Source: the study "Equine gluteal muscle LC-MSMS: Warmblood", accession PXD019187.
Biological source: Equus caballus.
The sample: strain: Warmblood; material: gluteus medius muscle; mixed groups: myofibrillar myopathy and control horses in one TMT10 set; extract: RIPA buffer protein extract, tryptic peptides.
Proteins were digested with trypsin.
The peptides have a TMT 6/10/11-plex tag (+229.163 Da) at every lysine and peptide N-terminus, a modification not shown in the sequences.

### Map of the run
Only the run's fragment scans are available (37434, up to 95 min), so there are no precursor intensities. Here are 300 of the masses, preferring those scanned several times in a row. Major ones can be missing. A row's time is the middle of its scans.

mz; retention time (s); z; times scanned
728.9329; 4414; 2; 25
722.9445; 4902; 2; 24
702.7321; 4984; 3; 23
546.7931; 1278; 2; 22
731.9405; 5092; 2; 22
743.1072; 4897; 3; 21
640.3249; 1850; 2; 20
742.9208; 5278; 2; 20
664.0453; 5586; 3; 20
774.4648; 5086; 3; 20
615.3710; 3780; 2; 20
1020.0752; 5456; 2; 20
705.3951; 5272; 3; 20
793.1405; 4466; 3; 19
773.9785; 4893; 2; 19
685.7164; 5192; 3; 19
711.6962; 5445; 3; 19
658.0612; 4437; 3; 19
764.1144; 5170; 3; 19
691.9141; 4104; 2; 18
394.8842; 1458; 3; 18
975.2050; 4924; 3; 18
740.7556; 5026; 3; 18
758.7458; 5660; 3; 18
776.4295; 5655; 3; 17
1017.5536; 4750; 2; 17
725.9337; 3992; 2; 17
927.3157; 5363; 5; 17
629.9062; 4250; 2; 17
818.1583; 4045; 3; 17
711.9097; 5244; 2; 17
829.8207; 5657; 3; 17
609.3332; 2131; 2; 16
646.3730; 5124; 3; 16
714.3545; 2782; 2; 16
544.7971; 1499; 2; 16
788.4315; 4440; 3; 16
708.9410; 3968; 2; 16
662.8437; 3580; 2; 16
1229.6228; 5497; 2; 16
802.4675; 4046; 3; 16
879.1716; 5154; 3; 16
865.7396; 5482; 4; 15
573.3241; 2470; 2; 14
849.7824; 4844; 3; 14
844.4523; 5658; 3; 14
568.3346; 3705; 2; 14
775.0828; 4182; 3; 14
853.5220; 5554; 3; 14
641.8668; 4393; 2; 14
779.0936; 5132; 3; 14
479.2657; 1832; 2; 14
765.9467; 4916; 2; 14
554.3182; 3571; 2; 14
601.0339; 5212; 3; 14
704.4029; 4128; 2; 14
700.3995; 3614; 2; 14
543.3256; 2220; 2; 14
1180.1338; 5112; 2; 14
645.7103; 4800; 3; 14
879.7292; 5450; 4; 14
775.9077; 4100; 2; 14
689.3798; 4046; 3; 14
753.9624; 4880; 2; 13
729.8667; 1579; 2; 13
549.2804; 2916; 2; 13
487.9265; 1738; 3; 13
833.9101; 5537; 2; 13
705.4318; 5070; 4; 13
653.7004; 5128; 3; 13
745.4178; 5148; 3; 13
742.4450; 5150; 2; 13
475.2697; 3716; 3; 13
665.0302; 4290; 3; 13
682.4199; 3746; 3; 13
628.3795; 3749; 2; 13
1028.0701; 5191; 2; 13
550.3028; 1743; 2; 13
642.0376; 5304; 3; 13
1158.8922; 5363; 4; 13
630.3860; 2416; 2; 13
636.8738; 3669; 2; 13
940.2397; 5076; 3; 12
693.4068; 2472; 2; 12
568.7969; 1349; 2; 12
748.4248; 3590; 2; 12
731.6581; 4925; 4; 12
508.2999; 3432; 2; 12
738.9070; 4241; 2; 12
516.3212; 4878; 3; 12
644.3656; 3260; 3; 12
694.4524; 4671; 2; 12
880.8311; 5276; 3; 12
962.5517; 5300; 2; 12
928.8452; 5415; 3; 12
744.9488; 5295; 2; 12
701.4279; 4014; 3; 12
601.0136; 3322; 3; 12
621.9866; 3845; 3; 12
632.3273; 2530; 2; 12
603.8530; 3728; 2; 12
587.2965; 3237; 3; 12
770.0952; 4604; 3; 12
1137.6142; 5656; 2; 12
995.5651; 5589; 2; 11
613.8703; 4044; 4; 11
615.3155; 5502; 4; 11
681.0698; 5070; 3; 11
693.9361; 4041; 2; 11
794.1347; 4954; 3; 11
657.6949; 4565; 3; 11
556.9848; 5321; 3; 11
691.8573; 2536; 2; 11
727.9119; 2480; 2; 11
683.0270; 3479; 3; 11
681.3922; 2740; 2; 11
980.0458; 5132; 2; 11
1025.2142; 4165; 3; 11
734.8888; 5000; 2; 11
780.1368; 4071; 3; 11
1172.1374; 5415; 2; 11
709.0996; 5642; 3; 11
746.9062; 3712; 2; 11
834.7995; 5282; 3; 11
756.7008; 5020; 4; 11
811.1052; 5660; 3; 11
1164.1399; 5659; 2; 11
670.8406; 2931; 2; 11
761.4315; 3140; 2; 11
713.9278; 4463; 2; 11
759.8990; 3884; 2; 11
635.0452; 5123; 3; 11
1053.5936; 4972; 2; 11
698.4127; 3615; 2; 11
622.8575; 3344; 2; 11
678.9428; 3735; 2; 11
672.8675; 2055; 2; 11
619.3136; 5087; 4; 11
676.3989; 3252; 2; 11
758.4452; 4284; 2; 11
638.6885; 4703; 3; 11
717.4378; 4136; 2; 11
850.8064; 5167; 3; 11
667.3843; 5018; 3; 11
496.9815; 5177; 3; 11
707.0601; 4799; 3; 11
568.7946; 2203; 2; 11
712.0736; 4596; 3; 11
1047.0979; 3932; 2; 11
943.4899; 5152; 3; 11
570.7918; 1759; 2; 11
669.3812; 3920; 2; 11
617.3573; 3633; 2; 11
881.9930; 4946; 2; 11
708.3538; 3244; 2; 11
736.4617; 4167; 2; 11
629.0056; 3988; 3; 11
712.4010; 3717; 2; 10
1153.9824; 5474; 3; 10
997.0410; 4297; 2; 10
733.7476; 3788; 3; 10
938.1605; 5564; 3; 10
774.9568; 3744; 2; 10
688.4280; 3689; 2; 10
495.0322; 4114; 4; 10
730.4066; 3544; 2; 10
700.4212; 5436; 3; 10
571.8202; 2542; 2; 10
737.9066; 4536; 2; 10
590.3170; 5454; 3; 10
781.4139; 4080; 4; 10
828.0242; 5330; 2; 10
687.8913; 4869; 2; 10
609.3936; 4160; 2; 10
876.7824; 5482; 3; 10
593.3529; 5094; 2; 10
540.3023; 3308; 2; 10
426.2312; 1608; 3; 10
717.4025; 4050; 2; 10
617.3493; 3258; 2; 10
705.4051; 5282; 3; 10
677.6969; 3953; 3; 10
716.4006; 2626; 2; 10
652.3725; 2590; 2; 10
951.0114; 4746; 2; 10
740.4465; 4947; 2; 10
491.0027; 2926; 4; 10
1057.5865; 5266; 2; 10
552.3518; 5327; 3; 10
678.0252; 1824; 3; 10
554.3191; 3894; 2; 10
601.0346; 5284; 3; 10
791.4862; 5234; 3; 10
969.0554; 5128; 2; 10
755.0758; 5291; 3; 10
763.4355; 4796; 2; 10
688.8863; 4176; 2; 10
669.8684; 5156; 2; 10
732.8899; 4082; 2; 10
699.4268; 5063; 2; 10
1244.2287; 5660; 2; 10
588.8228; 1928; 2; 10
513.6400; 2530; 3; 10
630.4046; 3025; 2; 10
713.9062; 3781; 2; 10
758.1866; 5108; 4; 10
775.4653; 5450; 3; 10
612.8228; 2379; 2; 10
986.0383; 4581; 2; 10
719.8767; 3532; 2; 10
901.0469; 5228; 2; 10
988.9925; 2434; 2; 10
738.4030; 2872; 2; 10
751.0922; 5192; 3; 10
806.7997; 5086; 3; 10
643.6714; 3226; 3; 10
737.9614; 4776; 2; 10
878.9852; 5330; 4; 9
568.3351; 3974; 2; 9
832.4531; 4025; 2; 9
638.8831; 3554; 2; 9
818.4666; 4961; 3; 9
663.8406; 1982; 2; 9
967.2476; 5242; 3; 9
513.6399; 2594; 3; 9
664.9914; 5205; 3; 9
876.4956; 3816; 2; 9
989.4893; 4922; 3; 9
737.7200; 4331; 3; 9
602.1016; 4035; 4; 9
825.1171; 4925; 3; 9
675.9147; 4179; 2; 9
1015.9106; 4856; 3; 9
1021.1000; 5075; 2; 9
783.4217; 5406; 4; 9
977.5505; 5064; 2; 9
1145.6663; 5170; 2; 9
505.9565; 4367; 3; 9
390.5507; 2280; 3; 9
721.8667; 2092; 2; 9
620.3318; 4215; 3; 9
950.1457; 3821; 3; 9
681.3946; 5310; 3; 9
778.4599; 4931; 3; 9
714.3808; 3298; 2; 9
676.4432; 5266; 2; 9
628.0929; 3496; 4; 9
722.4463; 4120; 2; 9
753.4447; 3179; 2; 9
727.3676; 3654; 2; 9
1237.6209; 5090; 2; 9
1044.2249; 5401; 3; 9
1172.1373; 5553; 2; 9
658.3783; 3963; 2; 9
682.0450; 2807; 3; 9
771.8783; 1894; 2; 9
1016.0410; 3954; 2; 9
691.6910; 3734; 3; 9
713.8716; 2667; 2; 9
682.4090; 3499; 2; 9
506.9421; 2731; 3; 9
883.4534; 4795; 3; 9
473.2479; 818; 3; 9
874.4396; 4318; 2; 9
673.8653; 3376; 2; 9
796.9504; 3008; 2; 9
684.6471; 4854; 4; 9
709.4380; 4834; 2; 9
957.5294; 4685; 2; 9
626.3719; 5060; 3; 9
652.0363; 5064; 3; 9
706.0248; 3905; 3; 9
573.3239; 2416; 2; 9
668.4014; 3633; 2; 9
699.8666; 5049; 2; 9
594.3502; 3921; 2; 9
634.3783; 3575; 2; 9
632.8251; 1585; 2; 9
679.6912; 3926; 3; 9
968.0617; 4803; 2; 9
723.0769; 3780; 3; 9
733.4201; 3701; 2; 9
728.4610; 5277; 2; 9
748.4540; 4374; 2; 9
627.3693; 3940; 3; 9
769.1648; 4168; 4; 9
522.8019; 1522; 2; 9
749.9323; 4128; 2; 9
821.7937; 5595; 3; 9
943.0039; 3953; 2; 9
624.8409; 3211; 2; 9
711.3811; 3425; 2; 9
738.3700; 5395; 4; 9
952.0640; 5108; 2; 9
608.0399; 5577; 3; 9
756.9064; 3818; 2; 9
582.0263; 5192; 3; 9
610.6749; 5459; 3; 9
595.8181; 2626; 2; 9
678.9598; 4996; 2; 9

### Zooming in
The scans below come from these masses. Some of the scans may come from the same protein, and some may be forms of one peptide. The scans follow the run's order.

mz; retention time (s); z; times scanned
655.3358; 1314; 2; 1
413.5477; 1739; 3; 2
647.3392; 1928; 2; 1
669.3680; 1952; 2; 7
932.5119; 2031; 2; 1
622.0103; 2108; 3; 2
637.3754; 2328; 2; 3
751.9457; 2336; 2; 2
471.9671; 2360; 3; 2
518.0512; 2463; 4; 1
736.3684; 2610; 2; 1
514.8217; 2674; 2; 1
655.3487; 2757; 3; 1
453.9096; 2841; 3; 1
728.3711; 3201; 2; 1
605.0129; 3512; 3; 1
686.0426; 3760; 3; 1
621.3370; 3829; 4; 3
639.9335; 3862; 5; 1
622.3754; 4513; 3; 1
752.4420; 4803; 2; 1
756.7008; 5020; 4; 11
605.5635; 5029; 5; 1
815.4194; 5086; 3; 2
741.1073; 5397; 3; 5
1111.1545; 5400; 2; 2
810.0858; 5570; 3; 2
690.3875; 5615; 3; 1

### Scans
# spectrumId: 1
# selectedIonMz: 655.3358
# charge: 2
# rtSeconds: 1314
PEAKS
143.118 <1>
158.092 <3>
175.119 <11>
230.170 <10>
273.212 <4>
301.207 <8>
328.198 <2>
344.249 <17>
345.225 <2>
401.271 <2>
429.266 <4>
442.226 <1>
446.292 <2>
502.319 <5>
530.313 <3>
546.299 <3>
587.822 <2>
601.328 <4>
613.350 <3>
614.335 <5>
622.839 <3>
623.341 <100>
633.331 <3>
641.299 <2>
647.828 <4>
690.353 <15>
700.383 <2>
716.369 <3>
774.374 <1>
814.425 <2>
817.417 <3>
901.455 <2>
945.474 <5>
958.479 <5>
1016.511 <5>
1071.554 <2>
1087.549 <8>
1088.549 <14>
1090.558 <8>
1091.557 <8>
Putative peptide: AQTM[Oxidation]SNSGIR, confident, 99%
Assignments: 623.341 -> precursor-CH4SO++, 175.119 -> y1, 230.170 -> tag ion, 301.207 -> b1, 958.479 -> b8-CH4SO, 945.474 -> y9-CH4SO, 502.319 -> a3, 429.266 -> b2, 273.212 -> a1, 817.417 -> y8-CH4SO, 158.092 -> y1-NH3, 633.331 -> y6, 716.369 -> y7-CH4SO, 530.313 -> b3, 613.350 -> b4-CH4SO, 546.299 -> y5, 700.383 -> b5-CH4SO, 345.225 -> y3, 814.425 -> b6-CH4SO, 901.455 -> b7-CH4SO, 328.198 -> y3-NH3, 1071.554 -> b9-CH4SO, 401.271 -> a2

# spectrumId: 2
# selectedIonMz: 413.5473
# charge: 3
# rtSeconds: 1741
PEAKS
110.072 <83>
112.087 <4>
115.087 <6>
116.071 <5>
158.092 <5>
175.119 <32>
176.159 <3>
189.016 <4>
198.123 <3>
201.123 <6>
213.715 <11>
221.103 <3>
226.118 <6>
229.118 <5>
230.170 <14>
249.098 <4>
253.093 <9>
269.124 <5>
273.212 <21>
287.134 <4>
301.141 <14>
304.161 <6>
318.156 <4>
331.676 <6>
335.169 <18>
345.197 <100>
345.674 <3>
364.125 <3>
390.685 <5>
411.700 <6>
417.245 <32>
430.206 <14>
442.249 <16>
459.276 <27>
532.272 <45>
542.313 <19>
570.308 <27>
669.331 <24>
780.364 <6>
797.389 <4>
Putative peptide: DPQHDLER, confident, 99%
Assignments: 345.197 -> b1, 110.072 -> Imm-H, 532.272 -> y4, 175.119 -> y1, 417.245 -> y3, 570.308 -> b3, 669.331 -> y5, 542.313 -> a3, 335.169 -> y5++, 442.249 -> b2, 230.170 -> tag ion, 253.093 -> internal HD, 411.700 -> b5++, 780.364 -> y6-NH3, 226.118 -> internal PQ, 304.161 -> y2, 201.123 -> internal DL-CO, 229.118 -> internal DL, 158.092 -> y1-NH3, 390.685 -> y6-NH3++, 797.389 -> y6, 287.134 -> y2-NH3, 112.087 -> Imm-R-NH3, 198.123 -> internal PQ-CO, 345.674 -> b4-NH3++

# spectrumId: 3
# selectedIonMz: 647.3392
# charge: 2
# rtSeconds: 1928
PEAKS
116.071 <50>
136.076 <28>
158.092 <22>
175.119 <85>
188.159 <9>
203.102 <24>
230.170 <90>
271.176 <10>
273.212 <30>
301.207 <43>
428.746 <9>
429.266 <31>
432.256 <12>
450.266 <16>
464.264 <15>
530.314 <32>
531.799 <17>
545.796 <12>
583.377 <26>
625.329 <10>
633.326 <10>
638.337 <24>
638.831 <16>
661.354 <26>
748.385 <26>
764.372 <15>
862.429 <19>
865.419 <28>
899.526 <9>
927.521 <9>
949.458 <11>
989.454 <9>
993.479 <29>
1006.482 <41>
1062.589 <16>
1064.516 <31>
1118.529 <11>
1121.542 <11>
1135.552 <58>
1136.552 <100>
Compared with scan 1, this peptide measures about 15.99 Da lighter. The peaks in common include that scan's b1, b2, b3, y1 and y6.
Putative peptide: AQTMSNSGIR, confident, 99%
Assignments: 230.170 -> tag ion, 175.119 -> y1, 301.207 -> b1, 1006.482 -> b8, 530.314 -> b3, 429.266 -> b2, 273.212 -> a1, 993.479 -> y9, 865.419 -> y8, 661.354 -> b4, 748.385 -> b5, 638.337 -> precursor-H2O++, 158.092 -> y1-NH3, 862.429 -> b6, 638.831 -> precursor-NH3++, 764.372 -> y7, 432.256 -> y4, 949.458 -> b7, 633.326 -> y6, 271.176 -> y2-NH3, 989.454 -> b8-NH3

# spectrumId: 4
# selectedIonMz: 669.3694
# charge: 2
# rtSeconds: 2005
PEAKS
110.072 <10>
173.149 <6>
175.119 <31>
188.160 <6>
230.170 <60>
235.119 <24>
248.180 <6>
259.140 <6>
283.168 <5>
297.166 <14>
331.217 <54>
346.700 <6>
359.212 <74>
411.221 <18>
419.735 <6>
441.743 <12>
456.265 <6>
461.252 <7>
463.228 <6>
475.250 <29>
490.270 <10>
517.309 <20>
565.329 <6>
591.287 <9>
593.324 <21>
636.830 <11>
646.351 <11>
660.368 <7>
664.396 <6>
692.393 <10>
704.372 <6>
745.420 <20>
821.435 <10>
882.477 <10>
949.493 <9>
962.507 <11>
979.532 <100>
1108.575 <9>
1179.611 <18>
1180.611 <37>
Putative peptide: EPHVEQITR, confident, 99%
Assignments: 979.532 -> y8, 359.212 -> b1, 230.170 -> tag ion, 331.217 -> a1, 175.119 -> y1, 475.250 -> b6++, 235.119 -> internal PH, 593.324 -> b3, 745.420 -> y6, 517.309 -> y4, 411.221 -> b5++, 441.743 -> y7++, 962.507 -> y8-NH3, 646.351 -> y5, 110.072 -> Imm-H, 821.435 -> b5, 692.393 -> b4, 882.477 -> y7, 490.270 -> y8++, 949.493 -> b6, 591.287 -> internal PHVEQ, 660.368 -> precursor-H2O++, 456.265 -> b2, 704.372 -> internal PHVEQI, 259.140 -> y2-NH3, 664.396 -> a4, 463.228 -> internal PHVE, 346.700 -> b4++, 565.329 -> a3

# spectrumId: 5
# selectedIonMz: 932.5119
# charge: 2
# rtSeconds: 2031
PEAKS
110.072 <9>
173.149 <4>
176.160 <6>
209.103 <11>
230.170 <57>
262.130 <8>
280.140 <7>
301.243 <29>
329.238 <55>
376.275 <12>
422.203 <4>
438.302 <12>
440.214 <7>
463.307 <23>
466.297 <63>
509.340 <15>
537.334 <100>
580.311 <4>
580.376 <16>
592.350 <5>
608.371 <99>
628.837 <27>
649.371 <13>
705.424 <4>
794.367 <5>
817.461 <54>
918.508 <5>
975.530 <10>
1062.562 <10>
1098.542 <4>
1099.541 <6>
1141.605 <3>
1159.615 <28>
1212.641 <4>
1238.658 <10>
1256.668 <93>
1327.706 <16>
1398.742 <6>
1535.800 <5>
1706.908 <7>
Putative peptide: VHAAPPSGTPAGESK, confident, 99%
Assignments: 537.334 -> b3, 608.371 -> b4, 1256.668 -> y11, 466.297 -> b2, 230.170 -> tag ion, 329.238 -> b1, 817.461 -> y6, 301.243 -> a1, 1159.615 -> y10, 628.837 -> y11++, 463.307 -> y2, 580.376 -> a4, 1327.706 -> y12, 509.340 -> a3, 649.371 -> y4, 438.302 -> a2, 376.275 -> y1, 209.103 -> internal HA, 1238.658 -> y11-H2O, 1062.562 -> y9, 975.530 -> y8, 110.072 -> Imm-H, 440.214 -> internal PPSGT, 280.140 -> internal HAA, 1398.742 -> y13, 1535.800 -> y14, 918.508 -> y7, 592.350 -> y3, 580.311 -> y10++, 705.424 -> b5, 1141.605 -> y10-H2O

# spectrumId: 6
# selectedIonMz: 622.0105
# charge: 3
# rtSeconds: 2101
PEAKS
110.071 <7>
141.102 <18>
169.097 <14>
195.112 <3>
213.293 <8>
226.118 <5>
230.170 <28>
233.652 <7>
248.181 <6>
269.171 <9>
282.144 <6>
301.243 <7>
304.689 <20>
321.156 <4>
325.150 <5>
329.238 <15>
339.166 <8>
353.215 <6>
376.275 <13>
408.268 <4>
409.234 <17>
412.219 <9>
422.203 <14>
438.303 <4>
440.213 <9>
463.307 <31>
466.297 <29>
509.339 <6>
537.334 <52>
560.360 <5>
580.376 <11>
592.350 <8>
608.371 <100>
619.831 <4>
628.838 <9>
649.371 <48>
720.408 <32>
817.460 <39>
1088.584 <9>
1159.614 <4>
The same neutral mass as scan 5, in a different charge state. The peaks in common include scan 5's b4, y1, y2, y3, y4, y6, y10 and y11++.
Putative peptide: VHAAPPSGTPAGESK, confident, 99%
Assignments: 608.371 -> b4, 537.334 -> b3, 649.371 -> y4, 817.460 -> y6, 720.408 -> y5, 463.307 -> y2, 466.297 -> b2, 230.170 -> tag ion, 304.689 -> b4++, 141.102 -> internal AP-CO, 409.234 -> y6++, 329.238 -> b1, 169.097 -> internal AP, 376.275 -> y1, 580.376 -> a4, 269.171 -> b3++, 628.838 -> y11++, 440.213 -> internal PPSGT, 592.350 -> y3, 339.166 -> internal PPSG, 301.243 -> a1, 233.652 -> b2++, 110.071 -> Imm-H, 353.215 -> b5++, 509.339 -> a3, 282.144 -> internal PPS, 226.118 -> internal PAG, 619.831 -> y11-H2O++, 1159.614 -> y10, 438.303 -> a2, 195.112 -> internal PP

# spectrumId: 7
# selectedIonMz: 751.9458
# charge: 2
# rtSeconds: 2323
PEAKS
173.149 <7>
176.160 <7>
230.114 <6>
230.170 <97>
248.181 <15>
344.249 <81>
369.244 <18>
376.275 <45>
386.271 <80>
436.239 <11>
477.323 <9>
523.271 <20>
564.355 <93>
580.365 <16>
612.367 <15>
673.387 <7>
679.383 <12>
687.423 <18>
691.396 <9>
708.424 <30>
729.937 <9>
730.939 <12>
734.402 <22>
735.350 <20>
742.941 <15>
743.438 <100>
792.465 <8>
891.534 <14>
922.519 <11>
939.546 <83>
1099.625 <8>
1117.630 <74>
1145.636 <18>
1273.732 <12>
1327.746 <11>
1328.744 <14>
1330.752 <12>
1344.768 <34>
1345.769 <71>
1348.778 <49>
Putative peptide: RPEVLDSTK, confident, 99%
Assignments: 743.438 -> precursor-NH3++, 230.170 -> tag ion, 564.355 -> y3, 939.546 -> b6, 386.271 -> b1, 1117.630 -> y8, 376.275 -> y1, 612.367 -> b3, 742.941 -> precursor-H2O++, 891.534 -> y6, 679.383 -> y4, 922.519 -> b6-NH3, 477.323 -> y2, 792.465 -> y5, 1099.625 -> y8-H2O

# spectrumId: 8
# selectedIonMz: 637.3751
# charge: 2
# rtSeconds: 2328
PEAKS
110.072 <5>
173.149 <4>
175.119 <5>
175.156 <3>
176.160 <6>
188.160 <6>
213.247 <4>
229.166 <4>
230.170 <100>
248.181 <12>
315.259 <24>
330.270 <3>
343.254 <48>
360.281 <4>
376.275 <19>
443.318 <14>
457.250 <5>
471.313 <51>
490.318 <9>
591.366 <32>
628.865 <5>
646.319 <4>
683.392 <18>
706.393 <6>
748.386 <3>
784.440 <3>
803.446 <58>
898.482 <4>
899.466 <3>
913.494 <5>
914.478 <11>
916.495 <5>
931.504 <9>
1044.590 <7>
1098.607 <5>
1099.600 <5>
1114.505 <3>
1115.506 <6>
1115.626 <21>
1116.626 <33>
Putative peptide: LQPDTNK, confident, 99%
Assignments: 230.170 -> tag ion, 803.446 -> y5, 471.313 -> b2, 343.254 -> b1, 591.366 -> y3, 315.259 -> a1, 376.275 -> y1, 683.392 -> b4, 443.318 -> a2, 914.478 -> y6-NH3, 490.318 -> y2, 931.504 -> y6, 706.393 -> y4, 628.865 -> precursor-NH3++, 457.250 -> y6-H2O++, 913.494 -> y6-H2O, 898.482 -> b6, 784.440 -> b5

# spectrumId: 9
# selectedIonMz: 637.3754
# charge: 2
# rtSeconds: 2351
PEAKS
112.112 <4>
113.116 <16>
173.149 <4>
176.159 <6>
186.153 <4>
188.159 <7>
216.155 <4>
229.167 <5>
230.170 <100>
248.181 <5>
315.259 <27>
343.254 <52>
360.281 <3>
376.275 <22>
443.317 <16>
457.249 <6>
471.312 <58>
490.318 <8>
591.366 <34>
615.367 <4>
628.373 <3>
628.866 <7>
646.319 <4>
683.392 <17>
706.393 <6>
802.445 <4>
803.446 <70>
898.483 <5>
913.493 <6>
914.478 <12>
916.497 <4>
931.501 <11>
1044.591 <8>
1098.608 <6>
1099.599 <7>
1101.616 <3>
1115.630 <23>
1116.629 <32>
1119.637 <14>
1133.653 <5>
Same precursor as scan 8 and at about the same time. Shared peaks include that scan's b4, b6, y1, y2, y3, y4, y5 and y6.
Putative peptide: LQPDTNK, confident, 99%
Assignments: 230.170 -> tag ion, 803.446 -> y5, 471.312 -> b2, 343.254 -> b1, 591.366 -> y3, 315.259 -> a1, 376.275 -> y1, 683.392 -> b4, 443.317 -> a2, 914.478 -> y6-NH3, 931.501 -> y6, 490.318 -> y2, 628.866 -> precursor-NH3++, 706.393 -> y4, 457.249 -> y6-H2O++, 913.493 -> y6-H2O, 898.483 -> b6, 628.373 -> precursor-H2O++

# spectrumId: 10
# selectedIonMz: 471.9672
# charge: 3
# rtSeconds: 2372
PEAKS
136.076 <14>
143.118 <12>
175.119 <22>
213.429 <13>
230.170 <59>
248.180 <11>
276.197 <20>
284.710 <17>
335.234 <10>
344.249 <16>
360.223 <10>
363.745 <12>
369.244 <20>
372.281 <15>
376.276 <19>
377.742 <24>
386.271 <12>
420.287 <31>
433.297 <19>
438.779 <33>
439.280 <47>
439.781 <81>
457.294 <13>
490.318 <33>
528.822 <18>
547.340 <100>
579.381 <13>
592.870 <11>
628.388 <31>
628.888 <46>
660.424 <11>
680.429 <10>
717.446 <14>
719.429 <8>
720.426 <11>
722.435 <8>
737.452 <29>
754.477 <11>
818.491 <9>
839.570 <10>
Putative peptide: RPITGLGGGK, confident, 99%
Assignments: 547.340 -> y4, 230.170 -> tag ion, 490.318 -> y3, 737.452 -> b5-NH3, 377.742 -> b5++, 433.297 -> y2, 376.276 -> y1, 717.446 -> y6, 579.381 -> b3-NH3, 386.271 -> b1, 660.424 -> y5, 754.477 -> b5, 680.429 -> b4-NH3, 818.491 -> y7

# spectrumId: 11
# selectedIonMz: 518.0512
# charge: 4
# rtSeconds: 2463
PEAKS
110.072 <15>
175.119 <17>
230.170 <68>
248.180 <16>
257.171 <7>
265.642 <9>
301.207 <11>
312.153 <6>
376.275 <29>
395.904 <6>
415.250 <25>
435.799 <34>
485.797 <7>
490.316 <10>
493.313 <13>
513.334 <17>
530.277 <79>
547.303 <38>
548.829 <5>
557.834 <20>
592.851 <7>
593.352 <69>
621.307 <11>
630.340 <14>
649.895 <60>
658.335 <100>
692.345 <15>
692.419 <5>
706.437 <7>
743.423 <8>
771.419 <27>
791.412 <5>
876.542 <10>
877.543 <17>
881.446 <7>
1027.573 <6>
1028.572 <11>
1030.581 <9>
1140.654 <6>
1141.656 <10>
Putative peptide: ANDQILAEDKHK, confident, 99%
Assignments: 658.335 -> b4, 530.277 -> b3, 593.352 -> y6++, 230.170 -> tag ion, 649.895 -> y7++, 435.799 -> y3++, 376.275 -> y1, 771.419 -> b5, 415.250 -> b2, 557.834 -> y5++, 513.334 -> y2, 110.072 -> Imm-H, 630.340 -> a4, 493.313 -> y4++, 301.207 -> b1, 743.423 -> a5, 706.437 -> y8++, 257.171 -> y2++, 395.904 -> y6+++, 548.829 -> y5-H2O++

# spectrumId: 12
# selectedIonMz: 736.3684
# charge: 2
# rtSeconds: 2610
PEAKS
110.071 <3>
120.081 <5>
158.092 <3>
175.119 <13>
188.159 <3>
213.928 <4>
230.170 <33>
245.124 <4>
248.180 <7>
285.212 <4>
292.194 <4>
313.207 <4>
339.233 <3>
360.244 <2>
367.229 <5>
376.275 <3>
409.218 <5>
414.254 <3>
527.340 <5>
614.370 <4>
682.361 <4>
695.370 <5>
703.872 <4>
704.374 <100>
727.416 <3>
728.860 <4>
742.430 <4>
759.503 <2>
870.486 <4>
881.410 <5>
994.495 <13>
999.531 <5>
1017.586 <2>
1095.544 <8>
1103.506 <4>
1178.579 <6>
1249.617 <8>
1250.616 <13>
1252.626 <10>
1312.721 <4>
Putative peptide: M[Oxidation]TISQQEFSR, confident, 99%
Assignments: 704.374 -> precursor-CH4SO++, 230.170 -> tag ion, 175.119 -> y1, 994.495 -> y8, 1095.544 -> y9, 999.531 -> b7-CH4SO, 527.340 -> b3-CH4SO, 409.218 -> y3, 120.081 -> Imm-F, 881.410 -> y7, 742.430 -> b5-CH4SO, 614.370 -> b4-CH4SO, 870.486 -> b6-CH4SO, 245.124 -> y2-NH3, 158.092 -> y1-NH3, 414.254 -> b2-CH4SO

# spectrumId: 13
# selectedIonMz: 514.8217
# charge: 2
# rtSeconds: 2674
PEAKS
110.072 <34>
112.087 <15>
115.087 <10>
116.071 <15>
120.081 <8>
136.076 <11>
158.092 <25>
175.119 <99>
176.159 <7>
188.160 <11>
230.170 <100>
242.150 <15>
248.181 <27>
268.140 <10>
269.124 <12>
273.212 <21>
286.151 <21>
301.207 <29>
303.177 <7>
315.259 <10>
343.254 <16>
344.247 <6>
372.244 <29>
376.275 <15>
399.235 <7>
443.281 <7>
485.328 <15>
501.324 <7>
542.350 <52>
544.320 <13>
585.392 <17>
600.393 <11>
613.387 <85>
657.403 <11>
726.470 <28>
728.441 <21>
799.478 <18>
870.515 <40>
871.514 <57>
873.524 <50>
Putative peptide: AALGALQR, confident, 99%
Assignments: 230.170 -> tag ion, 175.119 -> y1, 613.387 -> b5, 542.350 -> b4, 301.207 -> b1, 372.244 -> b2, 726.470 -> b6, 158.092 -> y1-NH3, 728.441 -> y7, 286.151 -> y2-NH3, 273.212 -> a1, 585.392 -> a5, 112.087 -> Imm-R-NH3, 242.150 -> internal LQ, 485.328 -> b3, 544.320 -> y5, 657.403 -> y6, 303.177 -> y2, 399.235 -> y3-NH3, 344.247 -> a2

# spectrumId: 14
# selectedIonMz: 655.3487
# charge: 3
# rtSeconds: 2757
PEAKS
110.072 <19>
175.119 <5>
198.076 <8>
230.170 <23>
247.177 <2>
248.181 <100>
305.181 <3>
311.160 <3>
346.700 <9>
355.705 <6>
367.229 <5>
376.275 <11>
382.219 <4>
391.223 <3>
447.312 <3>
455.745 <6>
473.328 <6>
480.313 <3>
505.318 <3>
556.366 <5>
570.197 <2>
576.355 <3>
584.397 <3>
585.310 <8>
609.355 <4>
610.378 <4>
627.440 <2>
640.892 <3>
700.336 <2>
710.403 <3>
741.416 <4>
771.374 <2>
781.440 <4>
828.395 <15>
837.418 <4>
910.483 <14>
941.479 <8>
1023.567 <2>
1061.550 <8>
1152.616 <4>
Putative peptide: HLETAEILGADTHTAR, confident, 99%
Assignments: 230.170 -> tag ion, 110.072 -> Imm-H, 828.395 -> y8, 910.483 -> b6, 346.700 -> b4-H2O++, 585.310 -> y5, 941.479 -> y9, 455.745 -> b6++, 355.705 -> b4++, 367.229 -> b1, 175.119 -> y1, 781.440 -> b5, 609.355 -> b3, 382.219 -> b5-H2O++, 391.223 -> b5++, 480.313 -> b2, 305.181 -> b3++, 710.403 -> b4, 700.336 -> y6, 1023.567 -> b7, 771.374 -> y7

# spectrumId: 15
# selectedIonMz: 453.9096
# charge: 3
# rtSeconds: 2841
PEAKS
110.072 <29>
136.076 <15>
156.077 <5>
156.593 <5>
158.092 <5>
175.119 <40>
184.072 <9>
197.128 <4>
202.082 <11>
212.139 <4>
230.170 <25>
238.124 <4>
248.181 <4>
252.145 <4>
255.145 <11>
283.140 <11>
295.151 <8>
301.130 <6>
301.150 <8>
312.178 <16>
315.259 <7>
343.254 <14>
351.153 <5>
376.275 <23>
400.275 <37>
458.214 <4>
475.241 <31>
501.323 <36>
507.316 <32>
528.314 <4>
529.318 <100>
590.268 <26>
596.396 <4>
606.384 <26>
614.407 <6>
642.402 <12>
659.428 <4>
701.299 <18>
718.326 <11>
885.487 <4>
Putative peptide: LGELQDYHR, confident, 99%
Assignments: 529.318 -> b3, 175.119 -> y1, 400.275 -> b2, 501.323 -> a3, 475.241 -> y3, 110.072 -> Imm-H, 590.268 -> y4, 230.170 -> tag ion, 701.299 -> y5-NH3, 312.178 -> y2, 136.076 -> Imm-Y, 343.254 -> b1, 642.402 -> b4, 718.326 -> y5, 295.151 -> y2-NH3, 315.259 -> a1, 614.407 -> a4, 301.130 -> internal YH, 351.153 -> y5-NH3++, 158.092 -> y1-NH3, 156.593 -> y2++, 885.487 -> b6, 238.124 -> y3++, 458.214 -> y3-NH3

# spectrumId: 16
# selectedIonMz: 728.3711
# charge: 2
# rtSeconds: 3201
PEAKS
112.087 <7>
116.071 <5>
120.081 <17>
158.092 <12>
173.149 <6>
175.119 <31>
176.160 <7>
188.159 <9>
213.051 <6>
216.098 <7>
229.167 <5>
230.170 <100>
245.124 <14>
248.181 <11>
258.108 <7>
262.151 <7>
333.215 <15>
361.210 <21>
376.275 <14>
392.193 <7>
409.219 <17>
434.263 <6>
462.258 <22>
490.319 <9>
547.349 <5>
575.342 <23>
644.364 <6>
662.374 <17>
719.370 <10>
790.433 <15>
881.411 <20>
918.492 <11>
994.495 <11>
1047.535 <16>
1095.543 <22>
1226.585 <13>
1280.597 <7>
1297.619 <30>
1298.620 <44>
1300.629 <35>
Compared with scan 12, this peptide measures about 15.99 Da lighter. Recurring here: that scan's y1, y3, y7, y8 and y9.
Putative peptide: MTISQQEFSR, confident, 99%
Assignments: 230.170 -> tag ion, 175.119 -> y1, 575.342 -> b3, 462.258 -> b2, 1095.543 -> y9, 361.210 -> b1, 881.411 -> y7, 662.374 -> b4, 409.219 -> y3, 120.081 -> Imm-F, 1047.535 -> b7, 333.215 -> a1, 790.433 -> b5, 245.124 -> y2-NH3, 158.092 -> y1-NH3, 918.492 -> b6, 994.495 -> y8, 719.370 -> precursor-H2O++, 392.193 -> y3-NH3, 112.087 -> Imm-R-NH3, 258.108 -> internal QE, 262.151 -> y2, 216.098 -> internal SQ, 434.263 -> a2, 644.364 -> b4-H2O, 547.349 -> a3

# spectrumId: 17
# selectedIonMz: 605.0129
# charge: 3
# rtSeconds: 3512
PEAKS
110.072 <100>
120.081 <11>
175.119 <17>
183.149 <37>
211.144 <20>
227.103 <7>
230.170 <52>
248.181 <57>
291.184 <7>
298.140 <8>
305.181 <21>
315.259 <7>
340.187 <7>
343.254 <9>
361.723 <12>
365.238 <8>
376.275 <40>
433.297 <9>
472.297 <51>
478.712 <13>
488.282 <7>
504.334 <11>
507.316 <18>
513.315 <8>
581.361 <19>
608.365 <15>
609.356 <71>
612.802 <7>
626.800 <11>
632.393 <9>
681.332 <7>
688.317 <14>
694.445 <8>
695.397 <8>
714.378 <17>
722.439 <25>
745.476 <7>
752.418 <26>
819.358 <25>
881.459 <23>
Putative peptide: IEHLPLEGSTMK, confident, 99%
Assignments: 110.072 -> Imm-H, 609.356 -> b3, 230.170 -> tag ion, 472.297 -> b2, 376.275 -> y1, 183.149 -> internal LP-CO, 752.418 -> y5, 722.439 -> b4, 881.459 -> y6, 305.181 -> b3++, 211.144 -> internal LP, 581.361 -> a3, 507.316 -> y2, 608.365 -> y3, 361.723 -> b4++, 343.254 -> b1, 695.397 -> y4, 694.445 -> a4, 340.187 -> internal PLE, 315.259 -> a1

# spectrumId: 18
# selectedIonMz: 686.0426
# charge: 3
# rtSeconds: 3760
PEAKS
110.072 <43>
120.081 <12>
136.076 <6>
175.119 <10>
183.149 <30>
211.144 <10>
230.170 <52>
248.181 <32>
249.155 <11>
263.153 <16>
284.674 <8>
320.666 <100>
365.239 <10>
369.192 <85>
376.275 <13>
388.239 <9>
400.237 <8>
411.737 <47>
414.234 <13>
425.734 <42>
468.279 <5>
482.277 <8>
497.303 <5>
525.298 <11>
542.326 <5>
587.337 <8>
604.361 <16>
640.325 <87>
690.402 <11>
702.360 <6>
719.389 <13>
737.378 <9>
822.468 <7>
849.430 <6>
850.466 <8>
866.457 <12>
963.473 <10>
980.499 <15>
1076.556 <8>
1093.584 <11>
Putative peptide: TGHDPIILNFDKNN, confident, 99%
Assignments: 320.666 -> b4++, 640.325 -> b4, 369.192 -> b5++, 230.170 -> tag ion, 110.072 -> Imm-H, 425.734 -> b6++, 183.149 -> internal PI-CO, 263.153 -> b3++, 604.361 -> y3, 980.499 -> y6, 719.389 -> y4, 120.081 -> Imm-F, 866.457 -> y5, 1093.584 -> y7, 525.298 -> b3, 211.144 -> internal PI, 963.473 -> y6-NH3, 737.378 -> b5, 388.239 -> b2, 850.466 -> b6, 482.277 -> b7++, 587.337 -> y3-NH3, 1076.556 -> y7-NH3, 822.468 -> a6, 849.430 -> y5-NH3, 702.360 -> y4-NH3, 497.303 -> a3

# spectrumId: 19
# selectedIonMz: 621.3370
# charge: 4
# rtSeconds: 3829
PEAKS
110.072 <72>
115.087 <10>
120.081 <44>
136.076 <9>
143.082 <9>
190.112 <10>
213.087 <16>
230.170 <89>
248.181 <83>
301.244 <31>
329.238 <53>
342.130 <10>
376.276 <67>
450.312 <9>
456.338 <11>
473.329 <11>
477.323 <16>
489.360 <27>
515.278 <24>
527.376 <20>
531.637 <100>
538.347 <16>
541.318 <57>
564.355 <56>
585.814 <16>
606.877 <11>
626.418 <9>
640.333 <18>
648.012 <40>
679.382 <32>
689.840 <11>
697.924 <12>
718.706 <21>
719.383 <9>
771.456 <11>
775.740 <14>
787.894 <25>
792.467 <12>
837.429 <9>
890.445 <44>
Against scan 7, the neutral mass is about 979.44 Da heavier. Shared peaks include that scan's y1, y2, y3, y4 and y5.
Putative peptide: VPDFSDYRRPEVLDSTK, confident, 99%
Assignments: 531.637 -> y11+++, 230.170 -> tag ion, 376.276 -> y1, 541.318 -> b3, 564.355 -> y3, 329.238 -> b1, 120.081 -> Imm-F, 890.445 -> b6, 648.012 -> y14+++, 679.382 -> y4, 301.244 -> a1, 787.894 -> b11-NH3++, 718.706 -> y16+++, 640.333 -> b14+++, 477.323 -> y2, 213.087 -> internal PD, 792.467 -> y5, 136.076 -> Imm-Y, 837.429 -> b12-NH3++

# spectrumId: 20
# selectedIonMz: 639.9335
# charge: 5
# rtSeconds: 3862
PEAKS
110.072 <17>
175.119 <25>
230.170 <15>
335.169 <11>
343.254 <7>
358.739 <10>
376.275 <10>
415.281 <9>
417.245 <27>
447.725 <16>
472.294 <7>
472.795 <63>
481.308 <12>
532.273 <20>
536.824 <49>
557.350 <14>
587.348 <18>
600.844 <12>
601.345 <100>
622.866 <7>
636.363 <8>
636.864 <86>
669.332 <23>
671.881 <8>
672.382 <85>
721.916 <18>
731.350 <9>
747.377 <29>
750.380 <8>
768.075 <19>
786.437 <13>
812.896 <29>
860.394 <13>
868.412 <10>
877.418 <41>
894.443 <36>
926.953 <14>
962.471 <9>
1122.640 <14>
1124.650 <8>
Against scan 2, this peptide measures about 1957.01 Da heavier. Shared peaks include scan 2's y1, y3, y4, y5 and y5++.
Putative peptide: KEIDQEAAVEMSQLRDPQHDLER, confident, 99%
Assignments: 601.345 -> b6++, 636.864 -> b7++, 672.382 -> b8++, 472.795 -> b4++, 536.824 -> b5++, 877.418 -> y14++, 894.443 -> y7, 812.896 -> y13++, 747.377 -> y12++, 417.245 -> y3, 175.119 -> y1, 669.332 -> y5, 532.273 -> y4, 768.075 -> b16+++, 721.916 -> b9++, 110.072 -> Imm-H, 447.725 -> y7++, 230.170 -> tag ion, 926.953 -> y15++, 786.437 -> b10++, 335.169 -> y5++, 868.412 -> y14-H2O++, 358.739 -> b2++, 962.471 -> y16++, 415.281 -> b3++

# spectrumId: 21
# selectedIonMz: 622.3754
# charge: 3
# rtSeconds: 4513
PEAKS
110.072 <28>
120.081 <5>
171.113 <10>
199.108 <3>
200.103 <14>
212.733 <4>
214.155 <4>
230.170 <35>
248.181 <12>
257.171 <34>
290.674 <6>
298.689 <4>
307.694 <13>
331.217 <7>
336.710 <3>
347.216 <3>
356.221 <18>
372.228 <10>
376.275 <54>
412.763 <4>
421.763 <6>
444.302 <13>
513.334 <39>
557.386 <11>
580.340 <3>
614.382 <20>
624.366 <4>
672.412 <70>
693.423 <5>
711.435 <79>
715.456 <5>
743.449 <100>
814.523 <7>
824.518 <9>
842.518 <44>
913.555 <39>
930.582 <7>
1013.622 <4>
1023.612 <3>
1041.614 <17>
Putative peptide: TLLDAVAQLPTHK, confident, 99%
Assignments: 743.449 -> b5, 711.435 -> y4, 672.412 -> b4, 376.275 -> y1, 842.518 -> b6, 513.334 -> y2, 913.555 -> b7, 230.170 -> tag ion, 257.171 -> y2++, 110.072 -> Imm-H, 614.382 -> y3, 356.221 -> y4++, 1041.614 -> b8, 200.103 -> internal AQ, 444.302 -> b2, 307.694 -> y3++, 557.386 -> b3, 171.113 -> internal AV, 824.518 -> y5, 331.217 -> b1, 814.523 -> a6, 693.423 -> y4-H2O, 715.456 -> a5, 298.689 -> y3-H2O++, 412.763 -> y5++, 1013.622 -> a8, 1023.612 -> y7, 199.108 -> internal PT, 347.216 -> y4-H2O++

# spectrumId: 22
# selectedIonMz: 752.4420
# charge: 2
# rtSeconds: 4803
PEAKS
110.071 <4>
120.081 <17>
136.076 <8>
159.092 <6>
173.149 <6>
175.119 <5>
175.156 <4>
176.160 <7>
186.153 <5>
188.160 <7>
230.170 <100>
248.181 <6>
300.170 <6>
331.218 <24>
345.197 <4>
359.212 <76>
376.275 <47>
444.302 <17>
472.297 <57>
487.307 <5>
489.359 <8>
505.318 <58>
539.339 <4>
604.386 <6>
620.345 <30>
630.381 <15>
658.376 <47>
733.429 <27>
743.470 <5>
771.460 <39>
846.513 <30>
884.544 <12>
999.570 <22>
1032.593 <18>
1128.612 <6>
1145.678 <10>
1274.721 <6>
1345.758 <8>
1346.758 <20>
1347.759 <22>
Putative peptide: ELWLIDEK, confident, 99%
Assignments: 230.170 -> tag ion, 359.212 -> b1, 505.318 -> y2, 472.297 -> b2, 376.275 -> y1, 658.376 -> b3, 771.460 -> b4, 620.345 -> y3, 846.513 -> y5, 733.429 -> y4, 331.218 -> a1, 999.570 -> b6, 1032.593 -> y6, 444.302 -> a2, 630.381 -> a3, 884.544 -> b5, 1145.678 -> y7, 300.170 -> internal LW, 1128.612 -> b7, 159.092 -> Imm-W, 487.307 -> y2-H2O, 743.470 -> a4

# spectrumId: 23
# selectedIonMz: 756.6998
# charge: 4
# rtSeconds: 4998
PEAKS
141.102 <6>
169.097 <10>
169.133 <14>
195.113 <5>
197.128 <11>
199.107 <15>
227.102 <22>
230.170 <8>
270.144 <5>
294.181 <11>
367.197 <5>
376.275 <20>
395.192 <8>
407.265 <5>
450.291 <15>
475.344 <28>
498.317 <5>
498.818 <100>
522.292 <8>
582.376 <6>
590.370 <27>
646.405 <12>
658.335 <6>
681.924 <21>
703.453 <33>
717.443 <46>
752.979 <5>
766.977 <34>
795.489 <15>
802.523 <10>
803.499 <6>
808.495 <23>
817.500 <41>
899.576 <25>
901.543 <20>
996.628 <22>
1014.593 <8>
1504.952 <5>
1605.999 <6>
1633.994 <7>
Putative peptide: GVAGALRPLVQAAVTPAPEPPVLDVK, confident, 99%
Assignments: 498.818 -> y7++, 717.443 -> b13++, 817.500 -> b15++, 766.977 -> b14++, 703.453 -> y4, 475.344 -> y2, 590.370 -> y3, 899.576 -> y6, 808.495 -> b15-H2O++, 227.102 -> internal PE, 996.628 -> y7, 681.924 -> b12++, 901.543 -> b17++, 376.275 -> y1, 199.107 -> internal TP, 450.291 -> y6++, 169.133 -> internal PV-CO, 646.405 -> b11++, 197.128 -> internal PV, 294.181 -> internal PPV, 169.097 -> internal PA, 802.523 -> y5, 230.170 -> tag ion, 395.192 -> internal PAPE, 1014.593 -> b19++, 522.292 -> internal PPVLD, 1633.994 -> b15, 1605.999 -> a15, 141.102 -> internal PA-CO, 582.376 -> b10++, 367.197 -> internal TPAP, 407.265 -> internal PPVL, 195.113 -> internal PP, 270.144 -> internal TPA

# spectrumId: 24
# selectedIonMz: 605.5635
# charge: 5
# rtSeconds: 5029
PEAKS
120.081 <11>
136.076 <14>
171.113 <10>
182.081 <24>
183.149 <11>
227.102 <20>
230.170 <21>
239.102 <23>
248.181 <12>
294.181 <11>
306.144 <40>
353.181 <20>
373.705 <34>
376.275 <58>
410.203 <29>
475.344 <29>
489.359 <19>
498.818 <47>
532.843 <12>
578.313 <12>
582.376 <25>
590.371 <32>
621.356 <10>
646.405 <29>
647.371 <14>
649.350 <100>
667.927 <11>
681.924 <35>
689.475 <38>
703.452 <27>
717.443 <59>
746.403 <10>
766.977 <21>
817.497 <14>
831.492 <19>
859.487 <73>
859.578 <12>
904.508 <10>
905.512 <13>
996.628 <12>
Same neutral mass as scan 23, in a different charge state. The peaks in common include that scan's b14++, b15++, y1, y2, y3, y4, y7 and y7++.
Putative peptide: GVAGALRPLVQAAVTPAPEPPVLDVK, confident, 99%
Assignments: 717.443 -> b13++, 376.275 -> y1, 498.818 -> y7++, 681.924 -> b12++, 590.371 -> y3, 475.344 -> y2, 646.405 -> b11++, 703.452 -> y4, 582.376 -> b10++, 230.170 -> tag ion, 766.977 -> b14++, 227.102 -> internal PE, 831.492 -> y14++, 817.497 -> b15++, 532.843 -> b9++, 996.628 -> y7, 294.181 -> internal PPV, 621.356 -> internal PPVLDV, 171.113 -> internal VA

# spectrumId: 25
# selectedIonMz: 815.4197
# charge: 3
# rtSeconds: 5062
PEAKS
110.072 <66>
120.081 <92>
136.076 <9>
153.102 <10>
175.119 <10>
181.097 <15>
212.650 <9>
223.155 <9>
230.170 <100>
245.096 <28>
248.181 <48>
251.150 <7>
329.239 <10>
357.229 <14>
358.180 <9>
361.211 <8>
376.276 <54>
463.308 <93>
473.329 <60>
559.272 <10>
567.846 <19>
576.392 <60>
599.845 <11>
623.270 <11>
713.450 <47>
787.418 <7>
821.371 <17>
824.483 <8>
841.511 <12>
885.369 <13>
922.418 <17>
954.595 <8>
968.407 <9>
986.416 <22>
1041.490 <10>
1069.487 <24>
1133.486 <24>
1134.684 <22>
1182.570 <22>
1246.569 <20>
Putative peptide: MM[Oxidation]DFDTFLPM[Oxidation]LQHISK, fairly confident, 85% or M[Oxidation]MDFDTFLPM[Oxidation]LQHISK, doubtful, 10%
Too few site-determining ions to place the modification firmly.
Assignments (top candidate): 230.170 -> tag ion, 463.308 -> y2, 120.081 -> Imm-F, 110.072 -> Imm-H, 576.392 -> y3, 376.276 -> y1, 713.450 -> y4, 245.096 -> internal PM[Oxidation], 1069.487 -> b7-CH4SO, 1133.486 -> b7, 1182.570 -> b8-CH4SO, 1134.684 -> y8-CH4SO, 986.416 -> b6, 1246.569 -> b8, 567.846 -> y8-CH4SO++, 821.371 -> b5-CH4SO, 922.418 -> b6-CH4SO, 357.229 -> y4++, 885.369 -> b5, 841.511 -> y5, 623.270 -> b3, 599.845 -> y8++, 559.272 -> b3-CH4SO, 223.155 -> y2-H2O++, 968.407 -> b6-H2O, 358.180 -> internal LPM[Oxidation], 361.211 -> b1, 954.595 -> y6, 824.483 -> y5-NH3, 251.150 -> internal HI

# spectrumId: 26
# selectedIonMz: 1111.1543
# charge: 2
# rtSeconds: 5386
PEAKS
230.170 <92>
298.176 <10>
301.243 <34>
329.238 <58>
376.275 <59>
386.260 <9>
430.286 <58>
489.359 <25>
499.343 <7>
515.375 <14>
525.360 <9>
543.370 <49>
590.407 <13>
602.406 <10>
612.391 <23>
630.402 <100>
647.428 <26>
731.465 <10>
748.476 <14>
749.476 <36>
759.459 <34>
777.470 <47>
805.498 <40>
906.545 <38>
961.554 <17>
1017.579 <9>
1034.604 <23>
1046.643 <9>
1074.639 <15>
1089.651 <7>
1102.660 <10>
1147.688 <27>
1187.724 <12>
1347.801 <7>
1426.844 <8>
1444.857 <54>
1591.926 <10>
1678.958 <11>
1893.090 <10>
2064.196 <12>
Putative peptide: VTLSFPSILQTGTGTLK, confident, 99%
Assignments: 630.402 -> b4, 230.170 -> tag ion, 376.275 -> y1, 329.238 -> b1, 430.286 -> b2, 1444.857 -> y12, 543.370 -> b3, 777.470 -> b5, 805.498 -> y6, 906.545 -> y7, 749.476 -> a5, 301.243 -> a1, 759.459 -> b5-H2O, 1147.688 -> y9, 647.428 -> y4, 489.359 -> y2, 612.391 -> b4-H2O, 1034.604 -> y8, 961.554 -> b7, 1074.639 -> b8, 748.476 -> y5, 515.375 -> a3, 590.407 -> y3, 1187.724 -> b9, 1678.958 -> y14, 602.406 -> a4, 1893.090 -> y16, 1591.926 -> y13, 298.176 -> internal PSI, 1102.660 -> precursor-NH3++, 1017.579 -> y8-NH3, 1046.643 -> a8, 525.360 -> b3-H2O, 1426.844 -> y12-H2O, 1347.801 -> y11

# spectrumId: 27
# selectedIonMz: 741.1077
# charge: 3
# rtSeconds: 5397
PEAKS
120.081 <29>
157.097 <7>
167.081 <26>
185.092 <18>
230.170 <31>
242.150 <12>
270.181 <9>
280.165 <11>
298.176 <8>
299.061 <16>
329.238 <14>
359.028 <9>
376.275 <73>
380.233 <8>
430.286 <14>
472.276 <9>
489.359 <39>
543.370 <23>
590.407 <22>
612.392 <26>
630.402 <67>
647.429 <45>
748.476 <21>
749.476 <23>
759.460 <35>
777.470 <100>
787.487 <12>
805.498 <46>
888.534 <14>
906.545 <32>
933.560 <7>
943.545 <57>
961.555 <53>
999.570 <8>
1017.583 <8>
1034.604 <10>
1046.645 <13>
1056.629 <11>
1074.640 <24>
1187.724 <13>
Same neutral mass as scan 26, in a different charge state and at about the same time. The peaks in common include that scan's y1, y2, y3, y4, y5, y6, y7 and y8.
Putative peptide: VTLSFPSILQTGTGTLK, confident, 99%
Assignments: 777.470 -> b5, 376.275 -> y1, 630.402 -> b4, 943.545 -> b7-H2O, 961.555 -> b7, 805.498 -> y6, 647.429 -> y4, 489.359 -> y2, 759.460 -> b5-H2O, 906.545 -> y7, 230.170 -> tag ion, 120.081 -> Imm-F, 167.081 -> internal PS-H2O, 612.392 -> b4-H2O, 1074.640 -> b8, 749.476 -> a5, 543.370 -> b3, 590.407 -> y3, 748.476 -> y5, 185.092 -> internal PS, 888.534 -> y7-H2O, 329.238 -> b1, 430.286 -> b2, 1046.645 -> a8, 1187.724 -> b9, 787.487 -> y6-H2O, 242.150 -> internal LQ, 1056.629 -> b8-H2O, 280.165 -> internal PSI-H2O, 1034.604 -> y8, 1017.583 -> y8-NH3, 298.176 -> internal PSI, 933.560 -> a7, 157.097 -> internal PS-CO

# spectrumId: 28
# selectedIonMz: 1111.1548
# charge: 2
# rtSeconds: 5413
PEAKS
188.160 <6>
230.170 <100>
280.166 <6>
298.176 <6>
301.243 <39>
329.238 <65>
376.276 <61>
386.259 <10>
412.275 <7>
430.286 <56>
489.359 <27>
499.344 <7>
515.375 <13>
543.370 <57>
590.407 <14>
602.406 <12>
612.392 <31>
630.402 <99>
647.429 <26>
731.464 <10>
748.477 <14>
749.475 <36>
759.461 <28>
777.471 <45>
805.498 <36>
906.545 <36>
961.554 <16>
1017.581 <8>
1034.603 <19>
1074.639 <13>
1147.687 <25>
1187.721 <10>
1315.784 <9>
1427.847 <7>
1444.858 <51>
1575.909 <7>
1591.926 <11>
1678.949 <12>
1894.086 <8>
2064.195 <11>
Same precursor as scan 26 and at about the same time. Recurring here: scan 26's y5, y6, y7, y8, y9, y12, y13 and y14.
Putative peptide: VTLSFPSILQTGTGTLK, confident, 99%
Assignments: 230.170 -> tag ion, 630.402 -> b4, 329.238 -> b1, 376.276 -> y1, 543.370 -> b3, 430.286 -> b2, 1444.858 -> y12, 777.471 -> b5, 301.243 -> a1, 805.498 -> y6, 749.475 -> a5, 906.545 -> y7, 612.392 -> b4-H2O, 759.461 -> b5-H2O, 489.359 -> y2, 647.429 -> y4, 1147.687 -> y9, 1034.603 -> y8, 961.554 -> b7, 748.477 -> y5, 590.407 -> y3, 1074.639 -> b8, 515.375 -> a3, 602.406 -> a4, 1678.949 -> y14, 1591.926 -> y13, 1187.721 -> b9, 1315.784 -> b10, 1017.581 -> y8-NH3, 412.275 -> b2-H2O, 280.166 -> internal PSI-H2O, 298.176 -> internal PSI

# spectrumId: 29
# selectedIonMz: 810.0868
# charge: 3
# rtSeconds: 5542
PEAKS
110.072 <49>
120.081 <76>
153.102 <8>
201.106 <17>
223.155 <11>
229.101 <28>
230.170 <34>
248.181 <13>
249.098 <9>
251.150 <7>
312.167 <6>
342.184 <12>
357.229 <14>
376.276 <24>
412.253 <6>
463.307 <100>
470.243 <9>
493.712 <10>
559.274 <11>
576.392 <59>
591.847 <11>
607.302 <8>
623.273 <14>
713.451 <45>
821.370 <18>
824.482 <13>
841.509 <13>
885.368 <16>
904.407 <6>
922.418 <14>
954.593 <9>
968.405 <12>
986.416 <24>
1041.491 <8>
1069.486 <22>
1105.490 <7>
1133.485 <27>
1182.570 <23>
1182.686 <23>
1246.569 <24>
Against scan 25, this peptide measures about 16.00 Da lighter. Shared peaks include that scan's b8, y1, y2, y3, y4, y4++, y5 and y6. Shifted by that mass, divided by the ion's charge: that scan's y8++ to 591.847.
Putative peptide: M[Oxidation]MDFDTFLPMLQHISK, tentative, 50% or MM[Oxidation]DFDTFLPMLQHISK, tentative, 45%
Too few site-determining ions to place the modification firmly.
Assignments (top candidate): 463.307 -> y2, 120.081 -> Imm-F, 576.392 -> y3, 110.072 -> Imm-H, 713.451 -> y4, 230.170 -> tag ion, 229.101 -> internal PM, 1133.485 -> b7, 376.276 -> y1, 986.416 -> b6, 1246.569 -> b8, 1182.570 -> b8-CH4SO, 1182.686 -> y8, 1069.486 -> b7-CH4SO, 821.370 -> b5-CH4SO, 201.106 -> internal PM-CO, 885.368 -> b5, 623.273 -> b3, 922.418 -> b6-CH4SO, 357.229 -> y4++, 841.509 -> y5, 824.482 -> y5-NH3, 342.184 -> internal LPM, 968.405 -> b6-H2O, 223.155 -> y2-H2O++, 559.274 -> b3-CH4SO, 591.847 -> y8++, 954.593 -> y6, 470.243 -> internal PMLQ, 607.302 -> internal PMLQH, 1105.490 -> a7, 251.150 -> internal HI, 412.253 -> y5-H2O++

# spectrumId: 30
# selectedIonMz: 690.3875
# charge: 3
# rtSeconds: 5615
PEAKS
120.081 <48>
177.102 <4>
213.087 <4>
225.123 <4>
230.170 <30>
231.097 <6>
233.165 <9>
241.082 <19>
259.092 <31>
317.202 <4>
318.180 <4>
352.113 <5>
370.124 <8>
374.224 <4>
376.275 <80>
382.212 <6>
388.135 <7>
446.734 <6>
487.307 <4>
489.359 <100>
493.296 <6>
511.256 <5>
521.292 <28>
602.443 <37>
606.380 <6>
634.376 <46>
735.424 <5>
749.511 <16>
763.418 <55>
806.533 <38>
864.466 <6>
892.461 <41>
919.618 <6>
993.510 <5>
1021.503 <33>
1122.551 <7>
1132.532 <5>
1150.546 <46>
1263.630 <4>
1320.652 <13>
Putative peptide: SGFIEEEELGFILK, confident, 99%
Assignments: 489.359 -> y2, 376.275 -> y1, 763.418 -> b5, 120.081 -> Imm-F, 634.376 -> b4, 1150.546 -> b8, 892.461 -> b6, 806.533 -> y5, 602.443 -> y3, 1021.503 -> b7, 259.092 -> internal EE, 230.170 -> tag ion, 521.292 -> b3, 241.082 -> internal EE-H2O, 749.511 -> y4, 1320.652 -> b10, 370.124 -> internal EEE-H2O, 388.135 -> internal EEE, 1122.551 -> a8, 231.097 -> internal EE-CO, 864.466 -> a6, 493.296 -> a3, 606.380 -> a4, 919.618 -> y6, 1132.532 -> b8-H2O, 993.510 -> a7, 735.424 -> a5, 318.180 -> internal GFI, 1263.630 -> b9, 317.202 -> b1, 374.224 -> b2

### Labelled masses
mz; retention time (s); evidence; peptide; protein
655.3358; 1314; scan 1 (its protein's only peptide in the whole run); AQTM[Oxidation]SNSGIR; AIMP1 (rests on one peptide)
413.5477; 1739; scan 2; DPQHDLER; UQCRFS1
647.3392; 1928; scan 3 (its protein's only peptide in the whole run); AQTMSNSGIR; AIMP1 (rests on one peptide)
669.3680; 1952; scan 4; EPHVEQITR; THAP4
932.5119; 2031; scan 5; VHAAPPSGTPAGESK; MAMDC4
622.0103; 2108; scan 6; VHAAPPSGTPAGESK; MAMDC4
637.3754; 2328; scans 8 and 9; LQPDTNK; THAP4
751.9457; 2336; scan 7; RPEVLDSTK; UQCRFS1
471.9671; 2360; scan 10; RPITGLGGGK; FHL3
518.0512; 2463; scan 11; ANDQILAEDKHK; ADK
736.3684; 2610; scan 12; M[Oxidation]TISQQEFSR; PSMD4
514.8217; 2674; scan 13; AALGALQR; IBA57
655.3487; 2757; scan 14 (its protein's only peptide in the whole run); HLETAEILGADTHTAR; ADHFE1 (rests on one peptide)
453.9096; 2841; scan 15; LGELQDYHR; IBA57
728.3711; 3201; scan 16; MTISQQEFSR; PSMD4
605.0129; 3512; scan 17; IEHLPLEGSTMK; NID1
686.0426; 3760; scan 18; TGHDPIILNFDKNN; PrdX deacylase domain-containing protein 1 (F6VJ01)
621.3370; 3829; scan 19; VPDFSDYRRPEVLDSTK; UQCRFS1
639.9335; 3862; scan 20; KEIDQEAAVEMSQLRDPQHDLER; UQCRFS1
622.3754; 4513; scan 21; TLLDAVAQLPTHK; Xanthine dehydrogenase/oxidase (A0A9L0RKU6)
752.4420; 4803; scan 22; ELWLIDEK; ETFDH
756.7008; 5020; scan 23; GVAGALRPLVQAAVTPAPEPPVLDVK; UQCRFS1
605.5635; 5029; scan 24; GVAGALRPLVQAAVTPAPEPPVLDVK; UQCRFS1
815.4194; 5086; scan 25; MM[Oxidation]DFDTFLPM[Oxidation]LQHISK (site uncertain); MYL3
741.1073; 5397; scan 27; VTLSFPSILQTGTGTLK; NPEPPS
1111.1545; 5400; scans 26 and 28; VTLSFPSILQTGTGTLK; NPEPPS
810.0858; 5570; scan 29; M[Oxidation]MDFDTFLPMLQHISK (site uncertain); MYL3
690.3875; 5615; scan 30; SGFIEEEELGFILK; pvalb1

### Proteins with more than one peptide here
- Scans 2, 7, 19, 20, 23 and 24: 5 peptides of Cytochrome b-c1 complex subunit Rieske, mitochondrial (UQCRFS1, F6QGE9). These scans cover residues 21-46, 85-101 and 182-204 of its 274 residues.
- Scans 4, 8 and 9: 2 peptides of Peroxynitrite isomerase THAP4 (THAP4, A0A9L0STD9). These scans cover residues 494-500 and 539-547 of its 583 residues.
- Scans 13 and 15: 2 peptides of Iron-sulfur cluster assembly factor IBA57 (IBA57, F7ADX1). These scans cover residues 172-179 and 255-263 of its 398 residues.